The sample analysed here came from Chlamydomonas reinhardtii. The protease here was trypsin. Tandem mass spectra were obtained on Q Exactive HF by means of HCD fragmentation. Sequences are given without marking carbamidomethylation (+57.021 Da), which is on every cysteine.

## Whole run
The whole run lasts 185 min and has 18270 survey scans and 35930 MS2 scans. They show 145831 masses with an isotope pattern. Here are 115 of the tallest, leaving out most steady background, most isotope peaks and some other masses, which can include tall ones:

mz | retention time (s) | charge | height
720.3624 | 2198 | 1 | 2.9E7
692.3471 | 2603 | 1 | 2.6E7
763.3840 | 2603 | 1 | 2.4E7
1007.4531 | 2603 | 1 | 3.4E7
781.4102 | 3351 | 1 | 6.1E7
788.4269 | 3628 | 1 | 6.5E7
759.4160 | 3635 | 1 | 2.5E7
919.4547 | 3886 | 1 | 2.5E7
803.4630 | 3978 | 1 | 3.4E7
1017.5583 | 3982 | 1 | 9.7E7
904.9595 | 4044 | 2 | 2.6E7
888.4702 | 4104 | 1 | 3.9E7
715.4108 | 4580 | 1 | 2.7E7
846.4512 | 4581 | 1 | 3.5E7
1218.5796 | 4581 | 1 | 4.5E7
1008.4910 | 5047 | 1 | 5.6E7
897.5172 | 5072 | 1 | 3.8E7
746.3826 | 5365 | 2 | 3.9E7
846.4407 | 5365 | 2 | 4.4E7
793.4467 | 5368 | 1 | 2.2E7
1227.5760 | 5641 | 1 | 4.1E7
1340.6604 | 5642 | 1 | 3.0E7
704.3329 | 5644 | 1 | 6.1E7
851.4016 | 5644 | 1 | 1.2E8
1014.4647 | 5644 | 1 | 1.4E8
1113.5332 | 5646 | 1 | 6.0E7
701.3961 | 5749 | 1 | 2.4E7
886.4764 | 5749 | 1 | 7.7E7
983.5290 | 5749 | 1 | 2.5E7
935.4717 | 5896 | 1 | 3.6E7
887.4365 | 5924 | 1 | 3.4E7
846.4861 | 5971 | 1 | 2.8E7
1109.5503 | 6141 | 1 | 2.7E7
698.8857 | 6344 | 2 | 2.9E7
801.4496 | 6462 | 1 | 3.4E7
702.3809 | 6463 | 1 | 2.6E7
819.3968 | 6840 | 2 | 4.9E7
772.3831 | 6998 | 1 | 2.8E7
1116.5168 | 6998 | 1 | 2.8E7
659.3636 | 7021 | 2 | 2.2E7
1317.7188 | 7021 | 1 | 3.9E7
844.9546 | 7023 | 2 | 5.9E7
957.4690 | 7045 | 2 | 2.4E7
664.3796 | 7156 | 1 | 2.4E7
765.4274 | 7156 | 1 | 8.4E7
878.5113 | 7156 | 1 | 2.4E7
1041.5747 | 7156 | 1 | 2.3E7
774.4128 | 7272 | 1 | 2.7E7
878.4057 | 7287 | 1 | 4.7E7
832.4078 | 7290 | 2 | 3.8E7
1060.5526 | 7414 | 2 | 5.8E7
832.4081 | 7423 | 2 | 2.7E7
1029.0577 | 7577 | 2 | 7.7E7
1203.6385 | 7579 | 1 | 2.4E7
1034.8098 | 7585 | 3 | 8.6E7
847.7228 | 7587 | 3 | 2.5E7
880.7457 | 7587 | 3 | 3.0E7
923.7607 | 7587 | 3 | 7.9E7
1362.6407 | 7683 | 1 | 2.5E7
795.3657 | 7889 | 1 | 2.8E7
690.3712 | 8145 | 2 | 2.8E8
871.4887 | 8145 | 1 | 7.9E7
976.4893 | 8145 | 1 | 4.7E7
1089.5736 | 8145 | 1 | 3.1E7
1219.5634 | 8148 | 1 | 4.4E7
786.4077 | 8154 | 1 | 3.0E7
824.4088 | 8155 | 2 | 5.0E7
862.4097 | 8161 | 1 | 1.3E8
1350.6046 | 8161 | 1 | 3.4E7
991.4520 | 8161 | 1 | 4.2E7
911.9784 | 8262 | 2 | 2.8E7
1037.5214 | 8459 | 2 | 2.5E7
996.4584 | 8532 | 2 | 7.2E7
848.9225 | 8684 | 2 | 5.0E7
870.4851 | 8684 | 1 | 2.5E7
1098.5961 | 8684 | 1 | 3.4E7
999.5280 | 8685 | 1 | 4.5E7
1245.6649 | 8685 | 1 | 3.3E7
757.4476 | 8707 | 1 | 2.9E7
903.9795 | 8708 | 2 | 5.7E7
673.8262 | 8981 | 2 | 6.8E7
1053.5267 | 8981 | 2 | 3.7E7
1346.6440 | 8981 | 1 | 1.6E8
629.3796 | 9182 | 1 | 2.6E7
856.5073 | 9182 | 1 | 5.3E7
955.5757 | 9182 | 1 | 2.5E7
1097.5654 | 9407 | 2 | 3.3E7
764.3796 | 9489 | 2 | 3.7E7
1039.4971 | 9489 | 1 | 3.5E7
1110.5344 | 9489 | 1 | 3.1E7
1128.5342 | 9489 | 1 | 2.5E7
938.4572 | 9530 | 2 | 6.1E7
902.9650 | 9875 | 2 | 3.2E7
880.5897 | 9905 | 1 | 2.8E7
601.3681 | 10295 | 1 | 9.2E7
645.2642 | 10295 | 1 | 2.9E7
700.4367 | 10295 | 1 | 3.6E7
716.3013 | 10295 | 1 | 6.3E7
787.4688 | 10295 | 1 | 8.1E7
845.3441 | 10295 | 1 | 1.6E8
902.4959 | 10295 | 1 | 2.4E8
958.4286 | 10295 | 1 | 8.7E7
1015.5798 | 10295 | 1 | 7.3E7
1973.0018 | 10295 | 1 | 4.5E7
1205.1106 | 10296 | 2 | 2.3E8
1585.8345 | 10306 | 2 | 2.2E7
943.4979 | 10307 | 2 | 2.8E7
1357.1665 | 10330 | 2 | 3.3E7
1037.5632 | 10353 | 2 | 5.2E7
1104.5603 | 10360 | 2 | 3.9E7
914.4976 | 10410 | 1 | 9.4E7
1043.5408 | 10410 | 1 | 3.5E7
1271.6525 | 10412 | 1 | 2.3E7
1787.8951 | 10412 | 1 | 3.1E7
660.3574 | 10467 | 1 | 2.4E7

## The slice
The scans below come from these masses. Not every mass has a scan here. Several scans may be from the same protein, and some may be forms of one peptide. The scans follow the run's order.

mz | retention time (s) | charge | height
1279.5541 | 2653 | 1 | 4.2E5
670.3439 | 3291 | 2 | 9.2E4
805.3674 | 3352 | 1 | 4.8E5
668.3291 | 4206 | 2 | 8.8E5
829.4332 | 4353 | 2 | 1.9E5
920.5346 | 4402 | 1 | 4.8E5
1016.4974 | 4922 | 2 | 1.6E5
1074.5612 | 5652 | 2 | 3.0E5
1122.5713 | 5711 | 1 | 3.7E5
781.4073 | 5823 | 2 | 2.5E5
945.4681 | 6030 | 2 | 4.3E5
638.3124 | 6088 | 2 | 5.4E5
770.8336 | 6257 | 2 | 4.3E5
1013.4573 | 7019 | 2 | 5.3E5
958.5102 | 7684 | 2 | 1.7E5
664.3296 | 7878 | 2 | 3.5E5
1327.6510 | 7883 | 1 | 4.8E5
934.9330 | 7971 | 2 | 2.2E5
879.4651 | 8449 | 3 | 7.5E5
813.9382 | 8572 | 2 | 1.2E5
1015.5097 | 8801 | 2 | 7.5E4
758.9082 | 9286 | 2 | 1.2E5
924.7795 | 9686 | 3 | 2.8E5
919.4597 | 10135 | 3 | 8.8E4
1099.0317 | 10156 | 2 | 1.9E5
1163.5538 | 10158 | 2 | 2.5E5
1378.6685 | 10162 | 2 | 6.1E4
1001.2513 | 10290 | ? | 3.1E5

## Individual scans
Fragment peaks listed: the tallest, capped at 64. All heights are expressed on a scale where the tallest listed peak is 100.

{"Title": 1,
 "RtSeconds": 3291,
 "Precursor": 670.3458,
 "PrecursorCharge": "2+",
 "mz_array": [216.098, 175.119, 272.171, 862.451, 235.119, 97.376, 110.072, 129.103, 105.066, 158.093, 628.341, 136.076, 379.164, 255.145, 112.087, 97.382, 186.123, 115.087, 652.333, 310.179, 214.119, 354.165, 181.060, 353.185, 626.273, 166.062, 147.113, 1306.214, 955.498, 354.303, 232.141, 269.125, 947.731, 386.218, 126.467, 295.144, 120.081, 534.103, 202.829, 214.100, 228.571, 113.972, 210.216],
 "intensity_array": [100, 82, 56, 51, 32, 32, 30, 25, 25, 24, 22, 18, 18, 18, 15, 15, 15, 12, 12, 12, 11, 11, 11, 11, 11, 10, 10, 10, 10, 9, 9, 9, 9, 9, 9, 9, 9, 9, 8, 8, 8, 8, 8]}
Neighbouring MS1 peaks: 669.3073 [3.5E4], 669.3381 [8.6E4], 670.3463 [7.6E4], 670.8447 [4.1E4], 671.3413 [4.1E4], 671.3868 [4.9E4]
Labelled peaks:
y1: 175.119
y2: 272.171
y5: 628.341
y7: 862.451
b2: 216.098
b3: 379.164
y1-17: 158.093
y2-17: 255.145
internal PH: 235.119
immonium H: 110.072
immonium R-17: 112.087
immonium Y: 136.076
Top candidate: SQYVPHQVEPR 99%

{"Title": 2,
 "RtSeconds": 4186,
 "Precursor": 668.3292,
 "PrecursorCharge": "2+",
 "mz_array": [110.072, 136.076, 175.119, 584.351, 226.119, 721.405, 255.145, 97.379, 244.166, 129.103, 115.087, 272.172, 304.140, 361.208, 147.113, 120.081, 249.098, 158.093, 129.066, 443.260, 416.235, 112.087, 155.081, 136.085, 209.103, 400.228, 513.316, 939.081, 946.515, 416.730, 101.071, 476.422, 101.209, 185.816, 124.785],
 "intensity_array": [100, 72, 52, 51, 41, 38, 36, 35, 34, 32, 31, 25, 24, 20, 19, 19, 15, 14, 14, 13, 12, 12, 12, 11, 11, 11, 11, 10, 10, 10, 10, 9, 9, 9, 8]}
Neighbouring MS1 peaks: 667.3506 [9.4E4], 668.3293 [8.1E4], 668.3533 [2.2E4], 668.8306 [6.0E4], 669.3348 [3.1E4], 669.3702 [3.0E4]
Labelled peaks:
y1: 175.119
y2: 272.172
y3: 400.228
y4: 513.316
y5: 584.351
y6: 721.405
y6^2: 361.208
y8: 946.515
y1-17: 158.093
y2-17: 255.145
y7-17^2: 416.730
internal HA: 209.103
internal PQ: 226.119
immonium Q: 101.071
immonium H: 110.072
immonium R-17: 112.087
immonium Y: 136.076
Top candidate: [Gln->pyro-Glu]-QDYPQHALQPR 99%

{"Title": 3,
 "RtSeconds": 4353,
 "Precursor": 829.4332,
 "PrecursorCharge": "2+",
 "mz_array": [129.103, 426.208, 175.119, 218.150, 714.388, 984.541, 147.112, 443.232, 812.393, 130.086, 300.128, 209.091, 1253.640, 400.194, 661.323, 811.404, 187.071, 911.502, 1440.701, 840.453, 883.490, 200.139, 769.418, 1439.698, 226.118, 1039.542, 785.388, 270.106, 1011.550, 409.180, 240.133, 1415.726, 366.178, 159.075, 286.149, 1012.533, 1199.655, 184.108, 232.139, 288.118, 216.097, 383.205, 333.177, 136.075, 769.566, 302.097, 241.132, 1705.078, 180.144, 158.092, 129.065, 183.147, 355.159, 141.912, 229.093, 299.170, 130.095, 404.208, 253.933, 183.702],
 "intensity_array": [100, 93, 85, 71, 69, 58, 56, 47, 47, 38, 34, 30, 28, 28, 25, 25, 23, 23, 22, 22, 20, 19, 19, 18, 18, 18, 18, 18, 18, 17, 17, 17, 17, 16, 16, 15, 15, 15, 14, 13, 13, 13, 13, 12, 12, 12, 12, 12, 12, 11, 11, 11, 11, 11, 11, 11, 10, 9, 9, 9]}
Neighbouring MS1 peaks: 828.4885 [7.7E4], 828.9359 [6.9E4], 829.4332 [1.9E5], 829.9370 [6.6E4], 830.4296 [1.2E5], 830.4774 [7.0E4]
Labelled peaks:
y1: 147.112
y2: 218.150
y3: 333.177
y4: 404.208
b6: 769.418
b7: 840.453
b8: 911.502
b9: 1039.542
b11: 1253.640
b13: 1439.698
y1-18: 129.103
y1-17: 130.086
y2-18: 200.139
y8-18^2: 400.194
a8: 883.490
a9: 1011.550
internal AQV: 299.170
internal DAD: 302.097
b13 M+1: 1440.701
Top candidate: RLEELQAAQVDADAK via the M+1 peak 99%

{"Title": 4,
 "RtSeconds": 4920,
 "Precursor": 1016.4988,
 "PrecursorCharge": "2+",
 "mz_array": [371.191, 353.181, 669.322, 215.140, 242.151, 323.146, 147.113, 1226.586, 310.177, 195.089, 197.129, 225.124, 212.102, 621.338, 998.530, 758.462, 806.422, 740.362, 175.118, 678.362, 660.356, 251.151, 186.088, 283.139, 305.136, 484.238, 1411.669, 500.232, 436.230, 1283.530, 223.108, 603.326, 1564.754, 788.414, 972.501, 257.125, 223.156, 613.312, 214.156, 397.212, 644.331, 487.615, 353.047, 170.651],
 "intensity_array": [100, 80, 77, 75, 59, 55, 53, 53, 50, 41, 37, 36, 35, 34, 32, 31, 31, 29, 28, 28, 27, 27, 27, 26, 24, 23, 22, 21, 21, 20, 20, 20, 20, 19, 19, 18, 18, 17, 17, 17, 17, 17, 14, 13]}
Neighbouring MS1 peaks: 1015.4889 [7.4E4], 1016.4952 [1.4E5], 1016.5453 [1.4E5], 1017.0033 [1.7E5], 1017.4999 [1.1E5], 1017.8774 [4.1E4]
Labelled peaks:
y1: 147.113
y2: 310.177
y3: 397.212
y4: 484.238
y6: 669.322
y7: 740.362
y12: 1226.586
y14: 1411.669
b3: 371.191
b5: 621.338
b6: 678.362
b7: 806.422
b2-18: 225.124
b3-18: 353.181
b5-18: 603.326
b6-18: 660.356
b7-18: 788.414
a2: 215.140
internal GQ: 186.088
internal HG: 195.089
internal IQ-28: 214.156
internal LH-28: 223.156
internal IQ: 242.151
internal LH: 251.151
internal AGQ: 257.125
internal GQP: 283.139
internal HGQ: 323.146
internal QLHG: 436.230
Top candidate: EIQLHGQPNAGFAGQSSYK 99%

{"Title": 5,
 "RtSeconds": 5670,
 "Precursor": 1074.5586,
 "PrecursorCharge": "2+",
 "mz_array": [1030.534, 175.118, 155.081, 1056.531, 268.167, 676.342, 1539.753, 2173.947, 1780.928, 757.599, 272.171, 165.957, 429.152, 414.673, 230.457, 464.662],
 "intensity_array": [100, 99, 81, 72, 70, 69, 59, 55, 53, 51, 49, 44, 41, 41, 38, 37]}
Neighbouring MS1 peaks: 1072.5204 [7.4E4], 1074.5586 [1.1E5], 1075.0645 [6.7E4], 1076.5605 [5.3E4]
Labelled peaks:
y1: 175.118
y18: 1539.753
b2: 155.081
b3: 268.167
Top candidate: GPLVIQ[Deamidated]ASGGGGSAPNSPAPGTVR 30%; else GPLVIQASGGGGSAPNSPAPGTVR via the M+1 peak 15%
A deamidated peptide is hard to tell from a heavier isotope of the unmodified one.

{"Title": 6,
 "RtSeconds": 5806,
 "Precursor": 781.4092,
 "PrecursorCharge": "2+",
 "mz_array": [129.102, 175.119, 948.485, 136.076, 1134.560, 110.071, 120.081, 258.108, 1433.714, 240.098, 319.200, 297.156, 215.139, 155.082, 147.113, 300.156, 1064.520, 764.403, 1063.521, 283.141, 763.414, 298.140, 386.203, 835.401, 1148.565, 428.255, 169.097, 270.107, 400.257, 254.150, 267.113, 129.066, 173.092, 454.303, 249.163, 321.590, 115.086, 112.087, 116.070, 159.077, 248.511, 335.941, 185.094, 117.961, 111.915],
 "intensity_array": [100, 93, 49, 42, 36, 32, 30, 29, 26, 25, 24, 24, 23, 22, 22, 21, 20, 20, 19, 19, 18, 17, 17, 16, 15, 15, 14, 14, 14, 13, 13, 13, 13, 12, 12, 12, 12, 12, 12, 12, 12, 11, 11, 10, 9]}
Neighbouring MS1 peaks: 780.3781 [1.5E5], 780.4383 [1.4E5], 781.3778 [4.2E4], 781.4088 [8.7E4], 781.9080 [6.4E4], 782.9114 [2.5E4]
Labelled peaks:
y1: 175.119
y6: 835.401
y7: 948.485
y8: 1063.521
y9: 1134.560
y12: 1433.714
b4: 428.255
b2-17: 169.097
b3-18: 297.156
b3-17: 298.140
a4: 400.257
internal GEL: 300.156
immonium R-17: 112.087
immonium F: 120.081
y8 M+1: 1064.520
Top candidate: KGELADLQEQFQR 99%

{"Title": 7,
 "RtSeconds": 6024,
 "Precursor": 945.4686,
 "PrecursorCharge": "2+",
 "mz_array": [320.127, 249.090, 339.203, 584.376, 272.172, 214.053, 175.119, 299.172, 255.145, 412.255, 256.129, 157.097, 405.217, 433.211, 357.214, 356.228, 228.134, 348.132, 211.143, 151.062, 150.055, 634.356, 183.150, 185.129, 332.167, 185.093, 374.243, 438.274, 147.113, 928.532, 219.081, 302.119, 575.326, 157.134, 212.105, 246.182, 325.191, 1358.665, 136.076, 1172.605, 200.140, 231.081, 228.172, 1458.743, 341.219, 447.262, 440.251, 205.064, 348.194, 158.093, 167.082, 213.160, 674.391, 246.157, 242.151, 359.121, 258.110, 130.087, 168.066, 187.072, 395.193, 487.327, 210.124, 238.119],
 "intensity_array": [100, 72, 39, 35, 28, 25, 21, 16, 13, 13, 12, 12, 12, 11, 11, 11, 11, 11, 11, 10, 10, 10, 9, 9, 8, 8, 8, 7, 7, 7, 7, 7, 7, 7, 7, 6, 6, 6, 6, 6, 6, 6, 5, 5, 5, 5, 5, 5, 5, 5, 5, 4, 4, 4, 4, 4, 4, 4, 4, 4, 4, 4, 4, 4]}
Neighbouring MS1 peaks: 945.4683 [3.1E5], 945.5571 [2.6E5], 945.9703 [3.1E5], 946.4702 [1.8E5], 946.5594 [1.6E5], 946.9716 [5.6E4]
Labelled peaks:
y1: 147.113
y2: 246.182
y3: 374.243
y4: 487.327
y5: 584.376
y13: 1358.665
b2: 249.090
b3: 320.127
b4: 433.211
y1-17: 130.087
y2-18: 228.172
y3-18: 356.228
y3-17: 357.214
b2-64: 185.093
b2-18: 231.081
b3-64: 256.129
b3-18: 302.119
a4: 405.217
internal GEA: 258.110
internal M[Oxidation]AL: 332.167
internal PLQ: 339.203
internal LQV: 341.219
internal AGDD: 359.121
internal PLQV: 438.274
internal TPLQ: 440.251
Top candidate: TM[Oxidation]ALVGEAGDDETPLQVK 99%

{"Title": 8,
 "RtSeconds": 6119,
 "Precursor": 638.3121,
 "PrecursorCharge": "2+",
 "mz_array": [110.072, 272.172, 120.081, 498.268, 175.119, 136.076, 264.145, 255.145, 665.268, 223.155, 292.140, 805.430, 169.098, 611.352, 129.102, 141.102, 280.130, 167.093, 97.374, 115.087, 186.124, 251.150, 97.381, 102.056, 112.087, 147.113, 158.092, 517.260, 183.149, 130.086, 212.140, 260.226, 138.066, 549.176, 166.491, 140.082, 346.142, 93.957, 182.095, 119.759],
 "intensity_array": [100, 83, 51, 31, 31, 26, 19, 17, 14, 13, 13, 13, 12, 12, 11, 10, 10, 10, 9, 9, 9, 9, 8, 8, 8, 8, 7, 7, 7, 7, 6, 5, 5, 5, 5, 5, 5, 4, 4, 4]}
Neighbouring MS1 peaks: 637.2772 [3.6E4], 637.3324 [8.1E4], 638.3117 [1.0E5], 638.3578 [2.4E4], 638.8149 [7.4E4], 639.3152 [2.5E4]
Labelled peaks:
y1: 175.119
y2: 272.172
y4: 498.268
y5: 611.352
y7: 805.430
b6: 665.268
y1-17: 158.092
y2-17: 255.145
a3: 346.142
internal HI-28: 223.155
internal HI: 251.150
internal PGH: 292.140
immonium E: 102.056
immonium H: 110.072
immonium R-17: 112.087
immonium F: 120.081
Top candidate: [Gln->pyro-Glu]-QDFPGHIPEPR 99%

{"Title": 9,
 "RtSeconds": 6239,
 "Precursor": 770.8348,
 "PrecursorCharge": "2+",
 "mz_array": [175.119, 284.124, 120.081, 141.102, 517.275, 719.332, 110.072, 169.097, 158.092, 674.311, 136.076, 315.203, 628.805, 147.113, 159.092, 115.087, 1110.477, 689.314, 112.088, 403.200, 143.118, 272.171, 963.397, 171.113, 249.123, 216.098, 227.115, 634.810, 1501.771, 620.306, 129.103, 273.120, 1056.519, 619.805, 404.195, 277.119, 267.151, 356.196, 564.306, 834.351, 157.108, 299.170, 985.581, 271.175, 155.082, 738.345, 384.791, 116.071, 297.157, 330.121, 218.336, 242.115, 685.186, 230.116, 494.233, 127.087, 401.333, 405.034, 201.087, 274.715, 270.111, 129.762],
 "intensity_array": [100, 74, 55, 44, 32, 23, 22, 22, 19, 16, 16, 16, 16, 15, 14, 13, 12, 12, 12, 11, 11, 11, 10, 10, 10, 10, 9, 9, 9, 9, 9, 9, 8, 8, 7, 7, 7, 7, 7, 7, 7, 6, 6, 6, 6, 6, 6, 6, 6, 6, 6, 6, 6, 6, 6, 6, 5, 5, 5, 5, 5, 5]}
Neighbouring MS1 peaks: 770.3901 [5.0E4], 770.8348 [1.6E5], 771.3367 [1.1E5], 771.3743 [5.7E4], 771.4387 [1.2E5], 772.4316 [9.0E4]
Labelled peaks:
y1: 175.119
y4: 517.275
y6: 719.332
y7: 834.351
y8: 963.397
y9: 1110.477
b2: 169.097
b3: 284.124
y1-18: 157.108
y1-17: 158.092
y2-17: 273.120
a2: 141.102
internal FE-28: 249.123
internal FE: 277.119
immonium R-17: 112.088
immonium F: 120.081
Top candidate: PADFFEDSDNLDR 99%

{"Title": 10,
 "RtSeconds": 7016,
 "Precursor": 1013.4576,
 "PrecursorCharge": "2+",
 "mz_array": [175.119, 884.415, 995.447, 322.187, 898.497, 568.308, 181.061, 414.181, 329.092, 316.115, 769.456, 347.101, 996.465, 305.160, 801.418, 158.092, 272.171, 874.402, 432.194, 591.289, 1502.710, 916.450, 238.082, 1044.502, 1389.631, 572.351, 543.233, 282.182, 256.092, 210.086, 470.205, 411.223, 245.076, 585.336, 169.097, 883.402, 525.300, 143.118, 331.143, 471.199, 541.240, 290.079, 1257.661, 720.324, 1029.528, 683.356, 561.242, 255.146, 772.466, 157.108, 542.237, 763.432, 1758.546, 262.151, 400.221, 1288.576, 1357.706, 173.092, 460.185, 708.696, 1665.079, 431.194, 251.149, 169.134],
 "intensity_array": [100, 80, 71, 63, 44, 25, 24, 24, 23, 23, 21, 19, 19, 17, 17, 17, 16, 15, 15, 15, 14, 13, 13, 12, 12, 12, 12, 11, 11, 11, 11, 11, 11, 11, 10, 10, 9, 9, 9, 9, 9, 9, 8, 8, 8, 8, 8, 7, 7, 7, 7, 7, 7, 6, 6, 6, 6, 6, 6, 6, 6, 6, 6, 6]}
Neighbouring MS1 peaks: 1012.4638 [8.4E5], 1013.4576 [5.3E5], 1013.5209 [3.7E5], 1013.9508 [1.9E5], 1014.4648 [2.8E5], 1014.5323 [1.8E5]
Labelled peaks:
y1: 175.119
y2: 322.187
y5: 591.289
y6: 720.324
b2: 290.079
b3: 347.101
b4: 460.185
y1-18: 157.108
y1-17: 158.092
y2-17: 305.160
y8-64: 874.402
y12-64: 1288.576
y13-64: 1389.631
y14-64: 1502.710
b3-18: 329.092
a4: 432.194
internal EDA: 316.115
internal CGI: 331.143
Top candidate: ECGILTEDAVAM[Oxidation]EGPDFR 90%

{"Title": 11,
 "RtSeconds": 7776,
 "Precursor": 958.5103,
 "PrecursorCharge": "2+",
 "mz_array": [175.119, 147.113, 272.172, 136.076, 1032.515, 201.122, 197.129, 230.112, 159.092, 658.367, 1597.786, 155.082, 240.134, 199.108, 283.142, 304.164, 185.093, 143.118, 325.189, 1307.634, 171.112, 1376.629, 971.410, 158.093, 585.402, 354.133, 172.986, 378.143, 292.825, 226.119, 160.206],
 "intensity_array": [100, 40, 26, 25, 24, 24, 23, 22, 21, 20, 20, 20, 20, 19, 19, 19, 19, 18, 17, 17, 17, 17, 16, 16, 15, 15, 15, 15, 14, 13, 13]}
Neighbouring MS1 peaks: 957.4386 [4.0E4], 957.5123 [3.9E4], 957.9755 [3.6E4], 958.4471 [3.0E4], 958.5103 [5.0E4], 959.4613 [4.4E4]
Labelled peaks: nothing assigned
Top candidate: unassigned

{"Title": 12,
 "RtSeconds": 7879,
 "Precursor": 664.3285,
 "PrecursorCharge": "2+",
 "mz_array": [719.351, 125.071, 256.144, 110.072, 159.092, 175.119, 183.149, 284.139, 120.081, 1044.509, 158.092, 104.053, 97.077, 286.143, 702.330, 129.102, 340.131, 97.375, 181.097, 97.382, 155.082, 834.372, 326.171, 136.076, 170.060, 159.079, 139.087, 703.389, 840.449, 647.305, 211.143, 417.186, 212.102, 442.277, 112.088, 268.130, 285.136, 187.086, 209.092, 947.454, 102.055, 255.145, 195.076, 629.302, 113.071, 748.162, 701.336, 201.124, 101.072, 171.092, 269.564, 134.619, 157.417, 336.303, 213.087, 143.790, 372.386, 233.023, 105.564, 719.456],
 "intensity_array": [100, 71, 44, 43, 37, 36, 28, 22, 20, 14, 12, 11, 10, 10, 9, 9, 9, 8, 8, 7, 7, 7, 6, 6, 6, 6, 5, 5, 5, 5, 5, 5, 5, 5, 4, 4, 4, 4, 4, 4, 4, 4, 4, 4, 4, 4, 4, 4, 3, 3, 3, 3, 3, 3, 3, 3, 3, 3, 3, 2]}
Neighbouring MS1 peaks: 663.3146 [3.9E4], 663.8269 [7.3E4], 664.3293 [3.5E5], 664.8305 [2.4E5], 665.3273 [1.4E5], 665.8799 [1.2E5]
Labelled peaks:
y1: 175.119
y6: 719.351
y7: 834.372
y8: 947.454
y9: 1044.509
b2: 284.139
y1-17: 158.092
y3-17: 417.186
y6-18: 701.336
y6-17: 702.330
a2: 256.144
internal PI-28: 183.149
internal PI: 211.143
internal DP: 213.087
internal PID: 326.171
immonium Q: 101.072
immonium M: 104.053
immonium R-17: 112.088
immonium W: 159.092
Top candidate: PWPIDPSTMQR 99%

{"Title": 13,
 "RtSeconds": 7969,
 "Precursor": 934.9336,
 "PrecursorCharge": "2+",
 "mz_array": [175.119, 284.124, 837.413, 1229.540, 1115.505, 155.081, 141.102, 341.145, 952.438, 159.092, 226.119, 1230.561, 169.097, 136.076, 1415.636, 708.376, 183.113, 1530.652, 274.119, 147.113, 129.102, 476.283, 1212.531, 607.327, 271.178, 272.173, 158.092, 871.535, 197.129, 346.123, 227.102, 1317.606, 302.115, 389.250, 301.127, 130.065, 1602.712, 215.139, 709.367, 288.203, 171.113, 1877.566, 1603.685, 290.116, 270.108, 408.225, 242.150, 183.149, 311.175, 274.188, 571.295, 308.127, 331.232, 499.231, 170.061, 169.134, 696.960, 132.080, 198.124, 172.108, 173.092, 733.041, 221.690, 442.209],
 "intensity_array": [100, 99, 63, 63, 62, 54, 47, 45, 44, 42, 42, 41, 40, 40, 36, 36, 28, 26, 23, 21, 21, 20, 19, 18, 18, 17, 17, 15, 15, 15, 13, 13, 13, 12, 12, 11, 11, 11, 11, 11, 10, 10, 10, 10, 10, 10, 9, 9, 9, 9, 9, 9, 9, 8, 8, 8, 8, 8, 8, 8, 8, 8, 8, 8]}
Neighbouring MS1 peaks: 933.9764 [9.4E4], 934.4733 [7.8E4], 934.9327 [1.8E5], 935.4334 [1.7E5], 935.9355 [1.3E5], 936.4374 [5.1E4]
Labelled peaks:
y1: 175.119
y2: 288.203
y3: 389.250
y4: 476.283
y5: 607.327
y6: 708.376
y7: 837.413
y8: 952.438
y9: 1115.505
y10: 1229.540
y11: 1415.636
y12: 1530.652
b2: 171.113
y1-17: 158.092
y2-17: 271.178
y10-17: 1212.531
internal PA-28: 141.102
internal GP: 155.081
internal PA: 169.097
internal TL-18: 197.129
internal TL: 215.139
internal GPA: 226.119
internal DW-28: 274.119
internal PAD: 284.124
internal DW: 302.115
internal GPAD: 341.145
internal DET: 346.123
immonium Y: 136.076
immonium W: 159.092
Top candidate: IGPADWNYDETMSTLR 99%

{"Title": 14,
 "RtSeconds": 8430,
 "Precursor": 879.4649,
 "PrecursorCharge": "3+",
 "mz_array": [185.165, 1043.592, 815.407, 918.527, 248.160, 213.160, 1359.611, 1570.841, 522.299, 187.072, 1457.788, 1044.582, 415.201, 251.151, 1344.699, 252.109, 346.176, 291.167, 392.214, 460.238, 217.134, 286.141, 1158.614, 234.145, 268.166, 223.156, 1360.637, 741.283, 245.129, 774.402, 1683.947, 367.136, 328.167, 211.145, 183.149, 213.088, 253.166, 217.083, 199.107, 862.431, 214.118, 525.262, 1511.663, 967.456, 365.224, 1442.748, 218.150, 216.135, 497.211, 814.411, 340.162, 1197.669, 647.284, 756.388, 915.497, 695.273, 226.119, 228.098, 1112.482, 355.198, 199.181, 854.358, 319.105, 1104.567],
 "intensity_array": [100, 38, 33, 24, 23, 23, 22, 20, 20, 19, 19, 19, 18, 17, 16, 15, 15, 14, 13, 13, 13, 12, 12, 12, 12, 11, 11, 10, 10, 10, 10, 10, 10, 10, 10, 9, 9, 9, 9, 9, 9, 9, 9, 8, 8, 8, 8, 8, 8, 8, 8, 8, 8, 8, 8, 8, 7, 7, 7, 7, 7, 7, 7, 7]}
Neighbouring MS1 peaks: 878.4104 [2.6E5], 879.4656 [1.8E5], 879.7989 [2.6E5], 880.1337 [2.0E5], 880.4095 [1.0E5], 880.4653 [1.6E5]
Labelled peaks:
y2: 234.145
y3: 291.167
y4: 392.214
y8: 774.402
y10: 1043.592
y10^2: 522.299
y11: 1158.614
y12: 1344.699
y13: 1457.788
y14: 1570.841
y15: 1683.947
y20^2: 1104.567
b2: 213.160
y2-18: 216.135
y8-18: 756.388
a2: 185.165
internal EGV: 286.141
internal DNH: 367.136
internal LWD: 415.201
Top candidate: LVTDGTDNHLILWDLRPEGVTGSK 99%

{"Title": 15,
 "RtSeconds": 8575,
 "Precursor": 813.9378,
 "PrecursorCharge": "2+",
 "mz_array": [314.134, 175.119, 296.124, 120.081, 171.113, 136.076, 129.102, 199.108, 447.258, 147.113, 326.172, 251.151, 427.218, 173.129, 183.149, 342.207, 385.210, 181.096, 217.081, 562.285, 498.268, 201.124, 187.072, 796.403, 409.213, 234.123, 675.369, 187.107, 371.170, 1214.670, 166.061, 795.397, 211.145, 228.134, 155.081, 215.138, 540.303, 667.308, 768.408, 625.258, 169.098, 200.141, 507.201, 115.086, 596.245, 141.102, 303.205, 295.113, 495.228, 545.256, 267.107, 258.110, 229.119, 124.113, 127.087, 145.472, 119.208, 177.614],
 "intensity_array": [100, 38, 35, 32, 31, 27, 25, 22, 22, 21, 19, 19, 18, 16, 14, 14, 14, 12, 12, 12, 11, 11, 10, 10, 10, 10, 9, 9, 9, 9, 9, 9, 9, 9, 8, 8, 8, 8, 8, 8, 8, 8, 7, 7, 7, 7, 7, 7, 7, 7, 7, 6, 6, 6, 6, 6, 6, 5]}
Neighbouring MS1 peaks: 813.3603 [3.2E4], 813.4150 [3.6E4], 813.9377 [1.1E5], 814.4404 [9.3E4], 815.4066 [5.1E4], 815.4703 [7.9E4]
Labelled peaks:
y1: 147.113
y3: 303.205
y5: 447.258
y6: 562.285
y7: 675.369
y12: 1214.670
b2: 199.108
b3: 314.134
y1-18: 129.102
y6-17: 545.256
b2-18: 181.096
b3-18: 296.124
a2: 171.113
internal PLD: 326.172
internal PLDT: 427.218
internal PLDTI: 540.303
Top candidate: PTDVPLDTILDGSGVK 99%

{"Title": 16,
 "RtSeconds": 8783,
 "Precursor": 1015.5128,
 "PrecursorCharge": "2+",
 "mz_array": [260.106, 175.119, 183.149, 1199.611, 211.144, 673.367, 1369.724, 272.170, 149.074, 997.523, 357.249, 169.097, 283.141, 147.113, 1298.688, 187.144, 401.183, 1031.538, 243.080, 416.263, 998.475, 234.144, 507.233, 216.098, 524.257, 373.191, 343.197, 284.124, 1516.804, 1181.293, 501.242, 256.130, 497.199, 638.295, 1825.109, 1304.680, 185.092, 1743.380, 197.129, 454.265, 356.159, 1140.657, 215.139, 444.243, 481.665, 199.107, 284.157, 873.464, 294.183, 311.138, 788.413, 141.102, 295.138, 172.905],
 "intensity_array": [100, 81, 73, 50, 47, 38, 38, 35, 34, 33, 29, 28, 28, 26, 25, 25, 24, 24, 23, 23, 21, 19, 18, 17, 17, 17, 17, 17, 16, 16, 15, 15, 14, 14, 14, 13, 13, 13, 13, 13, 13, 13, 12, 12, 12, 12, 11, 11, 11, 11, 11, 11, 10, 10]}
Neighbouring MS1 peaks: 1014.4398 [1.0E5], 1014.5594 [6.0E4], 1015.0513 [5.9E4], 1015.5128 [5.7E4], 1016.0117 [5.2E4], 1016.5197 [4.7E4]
Labelled peaks:
y1: 175.119
y4: 524.257
y5: 638.295
y10: 1199.611
y11: 1298.688
y12: 1369.724
y13: 1516.804
y4-17: 507.233
b4-18: 311.138
b6-17: 497.199
internal SPA: 256.130
internal PAN: 283.141
internal PANFA: 501.242
Top candidate: SGSPANFAVYTALLNPHDR 90%

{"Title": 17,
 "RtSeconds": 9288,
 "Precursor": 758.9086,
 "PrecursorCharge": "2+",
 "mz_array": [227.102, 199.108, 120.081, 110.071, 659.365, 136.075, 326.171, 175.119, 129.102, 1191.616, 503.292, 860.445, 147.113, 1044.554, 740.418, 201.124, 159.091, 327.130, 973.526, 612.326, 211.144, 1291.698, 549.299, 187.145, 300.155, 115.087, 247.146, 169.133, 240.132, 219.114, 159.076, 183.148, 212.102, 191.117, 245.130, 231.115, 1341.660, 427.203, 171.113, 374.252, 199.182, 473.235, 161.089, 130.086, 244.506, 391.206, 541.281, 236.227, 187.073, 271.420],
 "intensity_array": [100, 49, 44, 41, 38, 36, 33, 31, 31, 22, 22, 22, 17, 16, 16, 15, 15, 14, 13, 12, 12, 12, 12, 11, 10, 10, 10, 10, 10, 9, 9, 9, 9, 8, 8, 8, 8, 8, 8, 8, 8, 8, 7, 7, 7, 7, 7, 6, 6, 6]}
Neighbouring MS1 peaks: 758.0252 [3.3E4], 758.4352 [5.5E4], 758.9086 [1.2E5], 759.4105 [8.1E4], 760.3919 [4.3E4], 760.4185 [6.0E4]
Labelled peaks:
y1: 175.119
y3: 374.252
y4: 503.292
y7: 860.445
y8: 973.526
y9: 1044.554
y10: 1191.616
b2: 227.102
b3: 326.171
b4: 473.235
a2: 199.108
internal FA-28: 191.117
internal FA: 219.114
immonium F: 120.081
Top candidate: PEVFALIEDEKAR 99%

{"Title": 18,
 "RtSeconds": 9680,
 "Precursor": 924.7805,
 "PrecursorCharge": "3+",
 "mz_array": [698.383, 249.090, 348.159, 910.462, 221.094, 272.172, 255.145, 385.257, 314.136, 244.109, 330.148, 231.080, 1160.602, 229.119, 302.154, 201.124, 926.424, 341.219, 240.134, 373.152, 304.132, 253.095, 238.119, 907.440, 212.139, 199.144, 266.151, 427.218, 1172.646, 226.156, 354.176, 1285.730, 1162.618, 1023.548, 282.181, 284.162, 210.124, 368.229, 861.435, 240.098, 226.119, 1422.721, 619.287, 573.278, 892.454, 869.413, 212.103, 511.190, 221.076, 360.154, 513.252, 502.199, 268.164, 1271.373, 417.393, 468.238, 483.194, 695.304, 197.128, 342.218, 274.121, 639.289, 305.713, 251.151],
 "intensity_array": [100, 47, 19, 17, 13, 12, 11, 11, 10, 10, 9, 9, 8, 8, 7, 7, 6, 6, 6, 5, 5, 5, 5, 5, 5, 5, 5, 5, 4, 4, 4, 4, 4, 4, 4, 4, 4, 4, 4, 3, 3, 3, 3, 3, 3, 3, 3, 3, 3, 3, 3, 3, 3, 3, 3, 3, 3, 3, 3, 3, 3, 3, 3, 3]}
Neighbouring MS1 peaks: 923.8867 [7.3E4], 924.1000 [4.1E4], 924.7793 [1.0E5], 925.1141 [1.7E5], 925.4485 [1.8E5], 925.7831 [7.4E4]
Labelled peaks:
y2: 272.172
y3: 385.257
y6: 698.383
y8: 910.462
y9: 1023.548
y10: 1160.602
b2: 249.090
b3: 348.159
y2-17: 255.145
y3-17: 368.229
y8-18: 892.454
b2-18: 231.080
b3-64: 284.162
b3-18: 330.148
a2: 221.094
internal VV: 199.144
internal TV: 201.124
internal VE: 229.119
internal GW: 244.109
internal HL: 251.151
internal DH: 253.095
internal PSE: 314.136
internal EGW: 373.152
internal PSEL: 427.218
Top candidate: M[Oxidation]TVVEGWFAGQQFDHLPDPSELPR 90%

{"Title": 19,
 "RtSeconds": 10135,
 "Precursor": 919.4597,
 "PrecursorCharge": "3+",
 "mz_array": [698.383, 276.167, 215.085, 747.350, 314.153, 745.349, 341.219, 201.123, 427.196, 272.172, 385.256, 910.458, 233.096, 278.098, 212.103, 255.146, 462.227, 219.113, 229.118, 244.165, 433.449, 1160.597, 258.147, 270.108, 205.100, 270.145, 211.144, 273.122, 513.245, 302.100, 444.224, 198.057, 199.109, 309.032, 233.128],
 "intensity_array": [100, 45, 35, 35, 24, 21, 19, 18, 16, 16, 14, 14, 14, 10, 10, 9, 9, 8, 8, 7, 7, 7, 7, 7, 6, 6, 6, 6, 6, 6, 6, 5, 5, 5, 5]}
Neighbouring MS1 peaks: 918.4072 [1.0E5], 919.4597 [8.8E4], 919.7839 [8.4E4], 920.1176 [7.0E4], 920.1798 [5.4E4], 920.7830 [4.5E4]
Relative to scan 18, this peptide measures about 15.96 Da lighter. The peaks in common include scan 18's y2, y3, y6, y8 and y10.
Labelled peaks:
y2: 272.172
y3: 385.256
y6: 698.383
y8: 910.458
y10: 1160.597
b2: 233.096
y2-17: 255.146
b2-18: 215.085
b3-18: 314.153
a2: 205.100
internal TV: 201.123
internal LP: 211.144
internal FA: 219.113
internal VE: 229.118
internal FDHL: 513.245
Top candidate: MTVVEGWFAGQQFDHLPDPSELPR 90%

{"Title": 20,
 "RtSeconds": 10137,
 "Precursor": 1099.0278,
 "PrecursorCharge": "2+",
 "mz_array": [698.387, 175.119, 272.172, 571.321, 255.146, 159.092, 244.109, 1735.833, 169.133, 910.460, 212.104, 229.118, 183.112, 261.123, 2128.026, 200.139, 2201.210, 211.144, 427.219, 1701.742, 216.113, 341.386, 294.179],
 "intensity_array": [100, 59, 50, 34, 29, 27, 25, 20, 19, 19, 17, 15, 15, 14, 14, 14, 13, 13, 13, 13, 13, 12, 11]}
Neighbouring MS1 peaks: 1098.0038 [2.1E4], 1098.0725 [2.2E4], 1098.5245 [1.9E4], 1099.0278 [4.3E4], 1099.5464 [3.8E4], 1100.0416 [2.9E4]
Compared with scan 19, this peptide measures about 559.32 Da lighter. Shared peaks include scan 19's y2, y6 and y8.
Labelled peaks:
y1: 175.119
y2: 272.172
y6: 698.387
y8: 910.460
y15: 1735.833
b2: 244.109
y2-17: 255.146
a2: 216.113
internal LP: 211.144
internal PSEL: 427.219
immonium W: 159.092
Top candidate: GWFAGQQFDHLPDPSELPR 90%

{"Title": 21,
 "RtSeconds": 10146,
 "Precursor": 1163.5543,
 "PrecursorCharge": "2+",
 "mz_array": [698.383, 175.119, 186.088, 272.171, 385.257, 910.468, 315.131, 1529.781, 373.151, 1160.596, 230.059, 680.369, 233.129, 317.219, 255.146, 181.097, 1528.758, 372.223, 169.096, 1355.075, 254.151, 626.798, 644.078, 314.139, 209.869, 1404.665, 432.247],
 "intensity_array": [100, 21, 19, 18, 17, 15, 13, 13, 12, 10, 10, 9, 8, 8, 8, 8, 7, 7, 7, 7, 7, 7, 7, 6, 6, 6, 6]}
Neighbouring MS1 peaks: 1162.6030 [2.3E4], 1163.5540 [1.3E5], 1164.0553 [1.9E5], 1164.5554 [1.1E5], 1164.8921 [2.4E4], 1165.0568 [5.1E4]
Compared with scan 20, this peptide measures about 129.05 Da heavier. Shared peaks include that scan's y1, y2, y6 and y8.
Labelled peaks:
y1: 175.119
y2: 272.171
y3: 385.257
y6: 698.383
y8: 910.468
y10: 1160.596
b3: 373.151
y2-17: 255.146
y6-18: 680.369
internal GQ: 186.088
Top candidate: EGWFAGQQFDHLPDPSELPR 90%

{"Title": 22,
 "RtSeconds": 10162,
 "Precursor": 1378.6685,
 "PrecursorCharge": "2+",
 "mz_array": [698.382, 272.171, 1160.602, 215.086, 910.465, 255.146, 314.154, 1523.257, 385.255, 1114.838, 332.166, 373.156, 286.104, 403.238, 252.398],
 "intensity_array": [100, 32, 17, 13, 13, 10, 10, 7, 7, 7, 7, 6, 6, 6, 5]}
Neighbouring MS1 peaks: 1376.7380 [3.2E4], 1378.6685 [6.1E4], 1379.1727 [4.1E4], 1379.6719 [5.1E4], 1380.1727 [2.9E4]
The same neutral mass as scan 19, in a different charge state and at about the same time. The peaks in common include scan 19's y2, y3, y6, y8 and y10.
Labelled peaks:
y2: 272.171
y3: 385.255
y6: 698.382
y8: 910.465
y10: 1160.602
b3: 332.166
y2-17: 255.146
b2-18: 215.086
b3-18: 314.154
Top candidate: MTVVEGWFAGQQFDHLPDPSELPR 90%

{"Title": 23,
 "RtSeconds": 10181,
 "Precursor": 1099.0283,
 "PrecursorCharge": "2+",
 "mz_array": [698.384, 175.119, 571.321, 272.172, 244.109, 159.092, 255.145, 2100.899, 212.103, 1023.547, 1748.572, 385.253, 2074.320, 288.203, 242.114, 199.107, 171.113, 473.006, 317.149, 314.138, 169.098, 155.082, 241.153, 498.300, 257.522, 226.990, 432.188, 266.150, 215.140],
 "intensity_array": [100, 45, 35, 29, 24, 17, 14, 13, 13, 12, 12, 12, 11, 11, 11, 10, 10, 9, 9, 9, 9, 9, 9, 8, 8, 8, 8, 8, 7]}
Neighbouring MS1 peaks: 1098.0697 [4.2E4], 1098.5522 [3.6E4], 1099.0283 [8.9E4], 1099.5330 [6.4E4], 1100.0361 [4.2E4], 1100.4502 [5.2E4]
The same precursor as scan 20. Recurring here: that scan's b2, y1, y2 and y6.
Labelled peaks:
y1: 175.119
y2: 272.172
y3: 385.253
y6: 698.384
y9: 1023.547
b2: 244.109
y2-17: 255.145
immonium W: 159.092
Top candidate: GWFAGQQFDHLPDPSELPR 90%

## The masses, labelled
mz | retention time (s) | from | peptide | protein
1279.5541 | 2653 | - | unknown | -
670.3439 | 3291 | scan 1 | SQYVPHQVEPR | Uncharacterized protein (A0A2K3CXE3)
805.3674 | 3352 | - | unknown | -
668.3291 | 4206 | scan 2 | [Gln->pyro-Glu]-QDYPQHALQPR | Uncharacterized protein (A0A2K3CXE3)
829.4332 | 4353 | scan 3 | RLEELQAAQVDADAK via the M+1 peak | FLA10
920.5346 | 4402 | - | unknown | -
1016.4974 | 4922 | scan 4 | EIQLHGQPNAGFAGQSSYK | Uncharacterized protein (A0A2K3CXE3)
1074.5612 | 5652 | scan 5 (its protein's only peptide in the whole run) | GPLVIQ[Deamidated]ASGGGGSAPNSPAPGTVR (only a guess) | Uncharacterized protein (A0A2K3DQB5), if the peptide is right (rests on one peptide)
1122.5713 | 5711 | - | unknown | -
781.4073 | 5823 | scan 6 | KGELADLQEQFQR | FLA10
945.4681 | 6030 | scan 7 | TM[Oxidation]ALVGEAGDDETPLQVK | Calcium-transporting ATPase (A0A2K3D2Z5)
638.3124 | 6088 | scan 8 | [Gln->pyro-Glu]-QDFPGHIPEPR | Uncharacterized protein (A0A2K3CXE3)
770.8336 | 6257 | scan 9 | PADFFEDSDNLDR | Calcium-transporting ATPase (A0A2K3D2Z5)
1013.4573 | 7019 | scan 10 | ECGILTEDAVAM[Oxidation]EGPDFR | Calcium-transporting ATPase (A0A2K3D2Z5)
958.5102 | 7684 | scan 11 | unknown | -
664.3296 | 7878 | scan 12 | PWPIDPSTMQR | Uncharacterized protein (A0A2K3CXE3)
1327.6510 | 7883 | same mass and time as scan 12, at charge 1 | PWPIDPSTMQR | Uncharacterized protein (A0A2K3CXE3)
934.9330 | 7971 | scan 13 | IGPADWNYDETMSTLR | FLA10
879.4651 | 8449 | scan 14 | LVTDGTDNHLILWDLRPEGVTGSK | Serine hydroxymethyltransferase (A0A2K3DQH9)
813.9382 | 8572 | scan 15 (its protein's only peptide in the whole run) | PTDVPLDTILDGSGVK | Uncharacterized protein (A0A2K3DQB5) (rests on one peptide)
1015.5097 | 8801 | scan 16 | SGSPANFAVYTALLNPHDR | Serine hydroxymethyltransferase (A0A2K3DQH9)
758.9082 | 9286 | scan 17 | PEVFALIEDEKAR | Serine hydroxymethyltransferase (A0A2K3DQH9)
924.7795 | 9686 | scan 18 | M[Oxidation]TVVEGWFAGQQFDHLPDPSELPR | Calcium-transporting ATPase (A0A2K3D2Z5)
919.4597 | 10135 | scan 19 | MTVVEGWFAGQQFDHLPDPSELPR | Calcium-transporting ATPase (A0A2K3D2Z5)
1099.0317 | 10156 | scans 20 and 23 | GWFAGQQFDHLPDPSELPR | Calcium-transporting ATPase (A0A2K3D2Z5)
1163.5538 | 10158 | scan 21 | EGWFAGQQFDHLPDPSELPR | Calcium-transporting ATPase (A0A2K3D2Z5)
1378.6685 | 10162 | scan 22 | MTVVEGWFAGQQFDHLPDPSELPR | Calcium-transporting ATPase (A0A2K3D2Z5)
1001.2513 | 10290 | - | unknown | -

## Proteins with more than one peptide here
- Scans 1, 2, 4, 8 and 12: 5 peptides of Uncharacterized protein (CHLRE_14g613550v5, A0A2K3CXE3). These scans cover residues 18-47, 140-150, 173-183 and 243-253 of its 288 residues.
- Scans 3, 6 and 13: 3 peptides of Kinesin-like protein FLA10 (FLA10, P46869). These scans cover residues 330-345, 550-564 and 590-602 of its 786 residues.
- Scans 7, 9, 10, 18, 19, 20, 21, 22 and 23: 6 peptides of Calcium-transporting ATPase (CHLRE_12g505350v5, A0A2K3D2Z5). These scans cover residues 259-276, 389-412, 558-570 and 619-636 of its 1127 residues.
- Scans 14, 16 and 17: 3 peptides of Serine hydroxymethyltransferase (CHLRE_06g293950v5, A0A2K3DQH9). These scans cover residues 33-45, 121-139 and 354-377 of its 488 residues.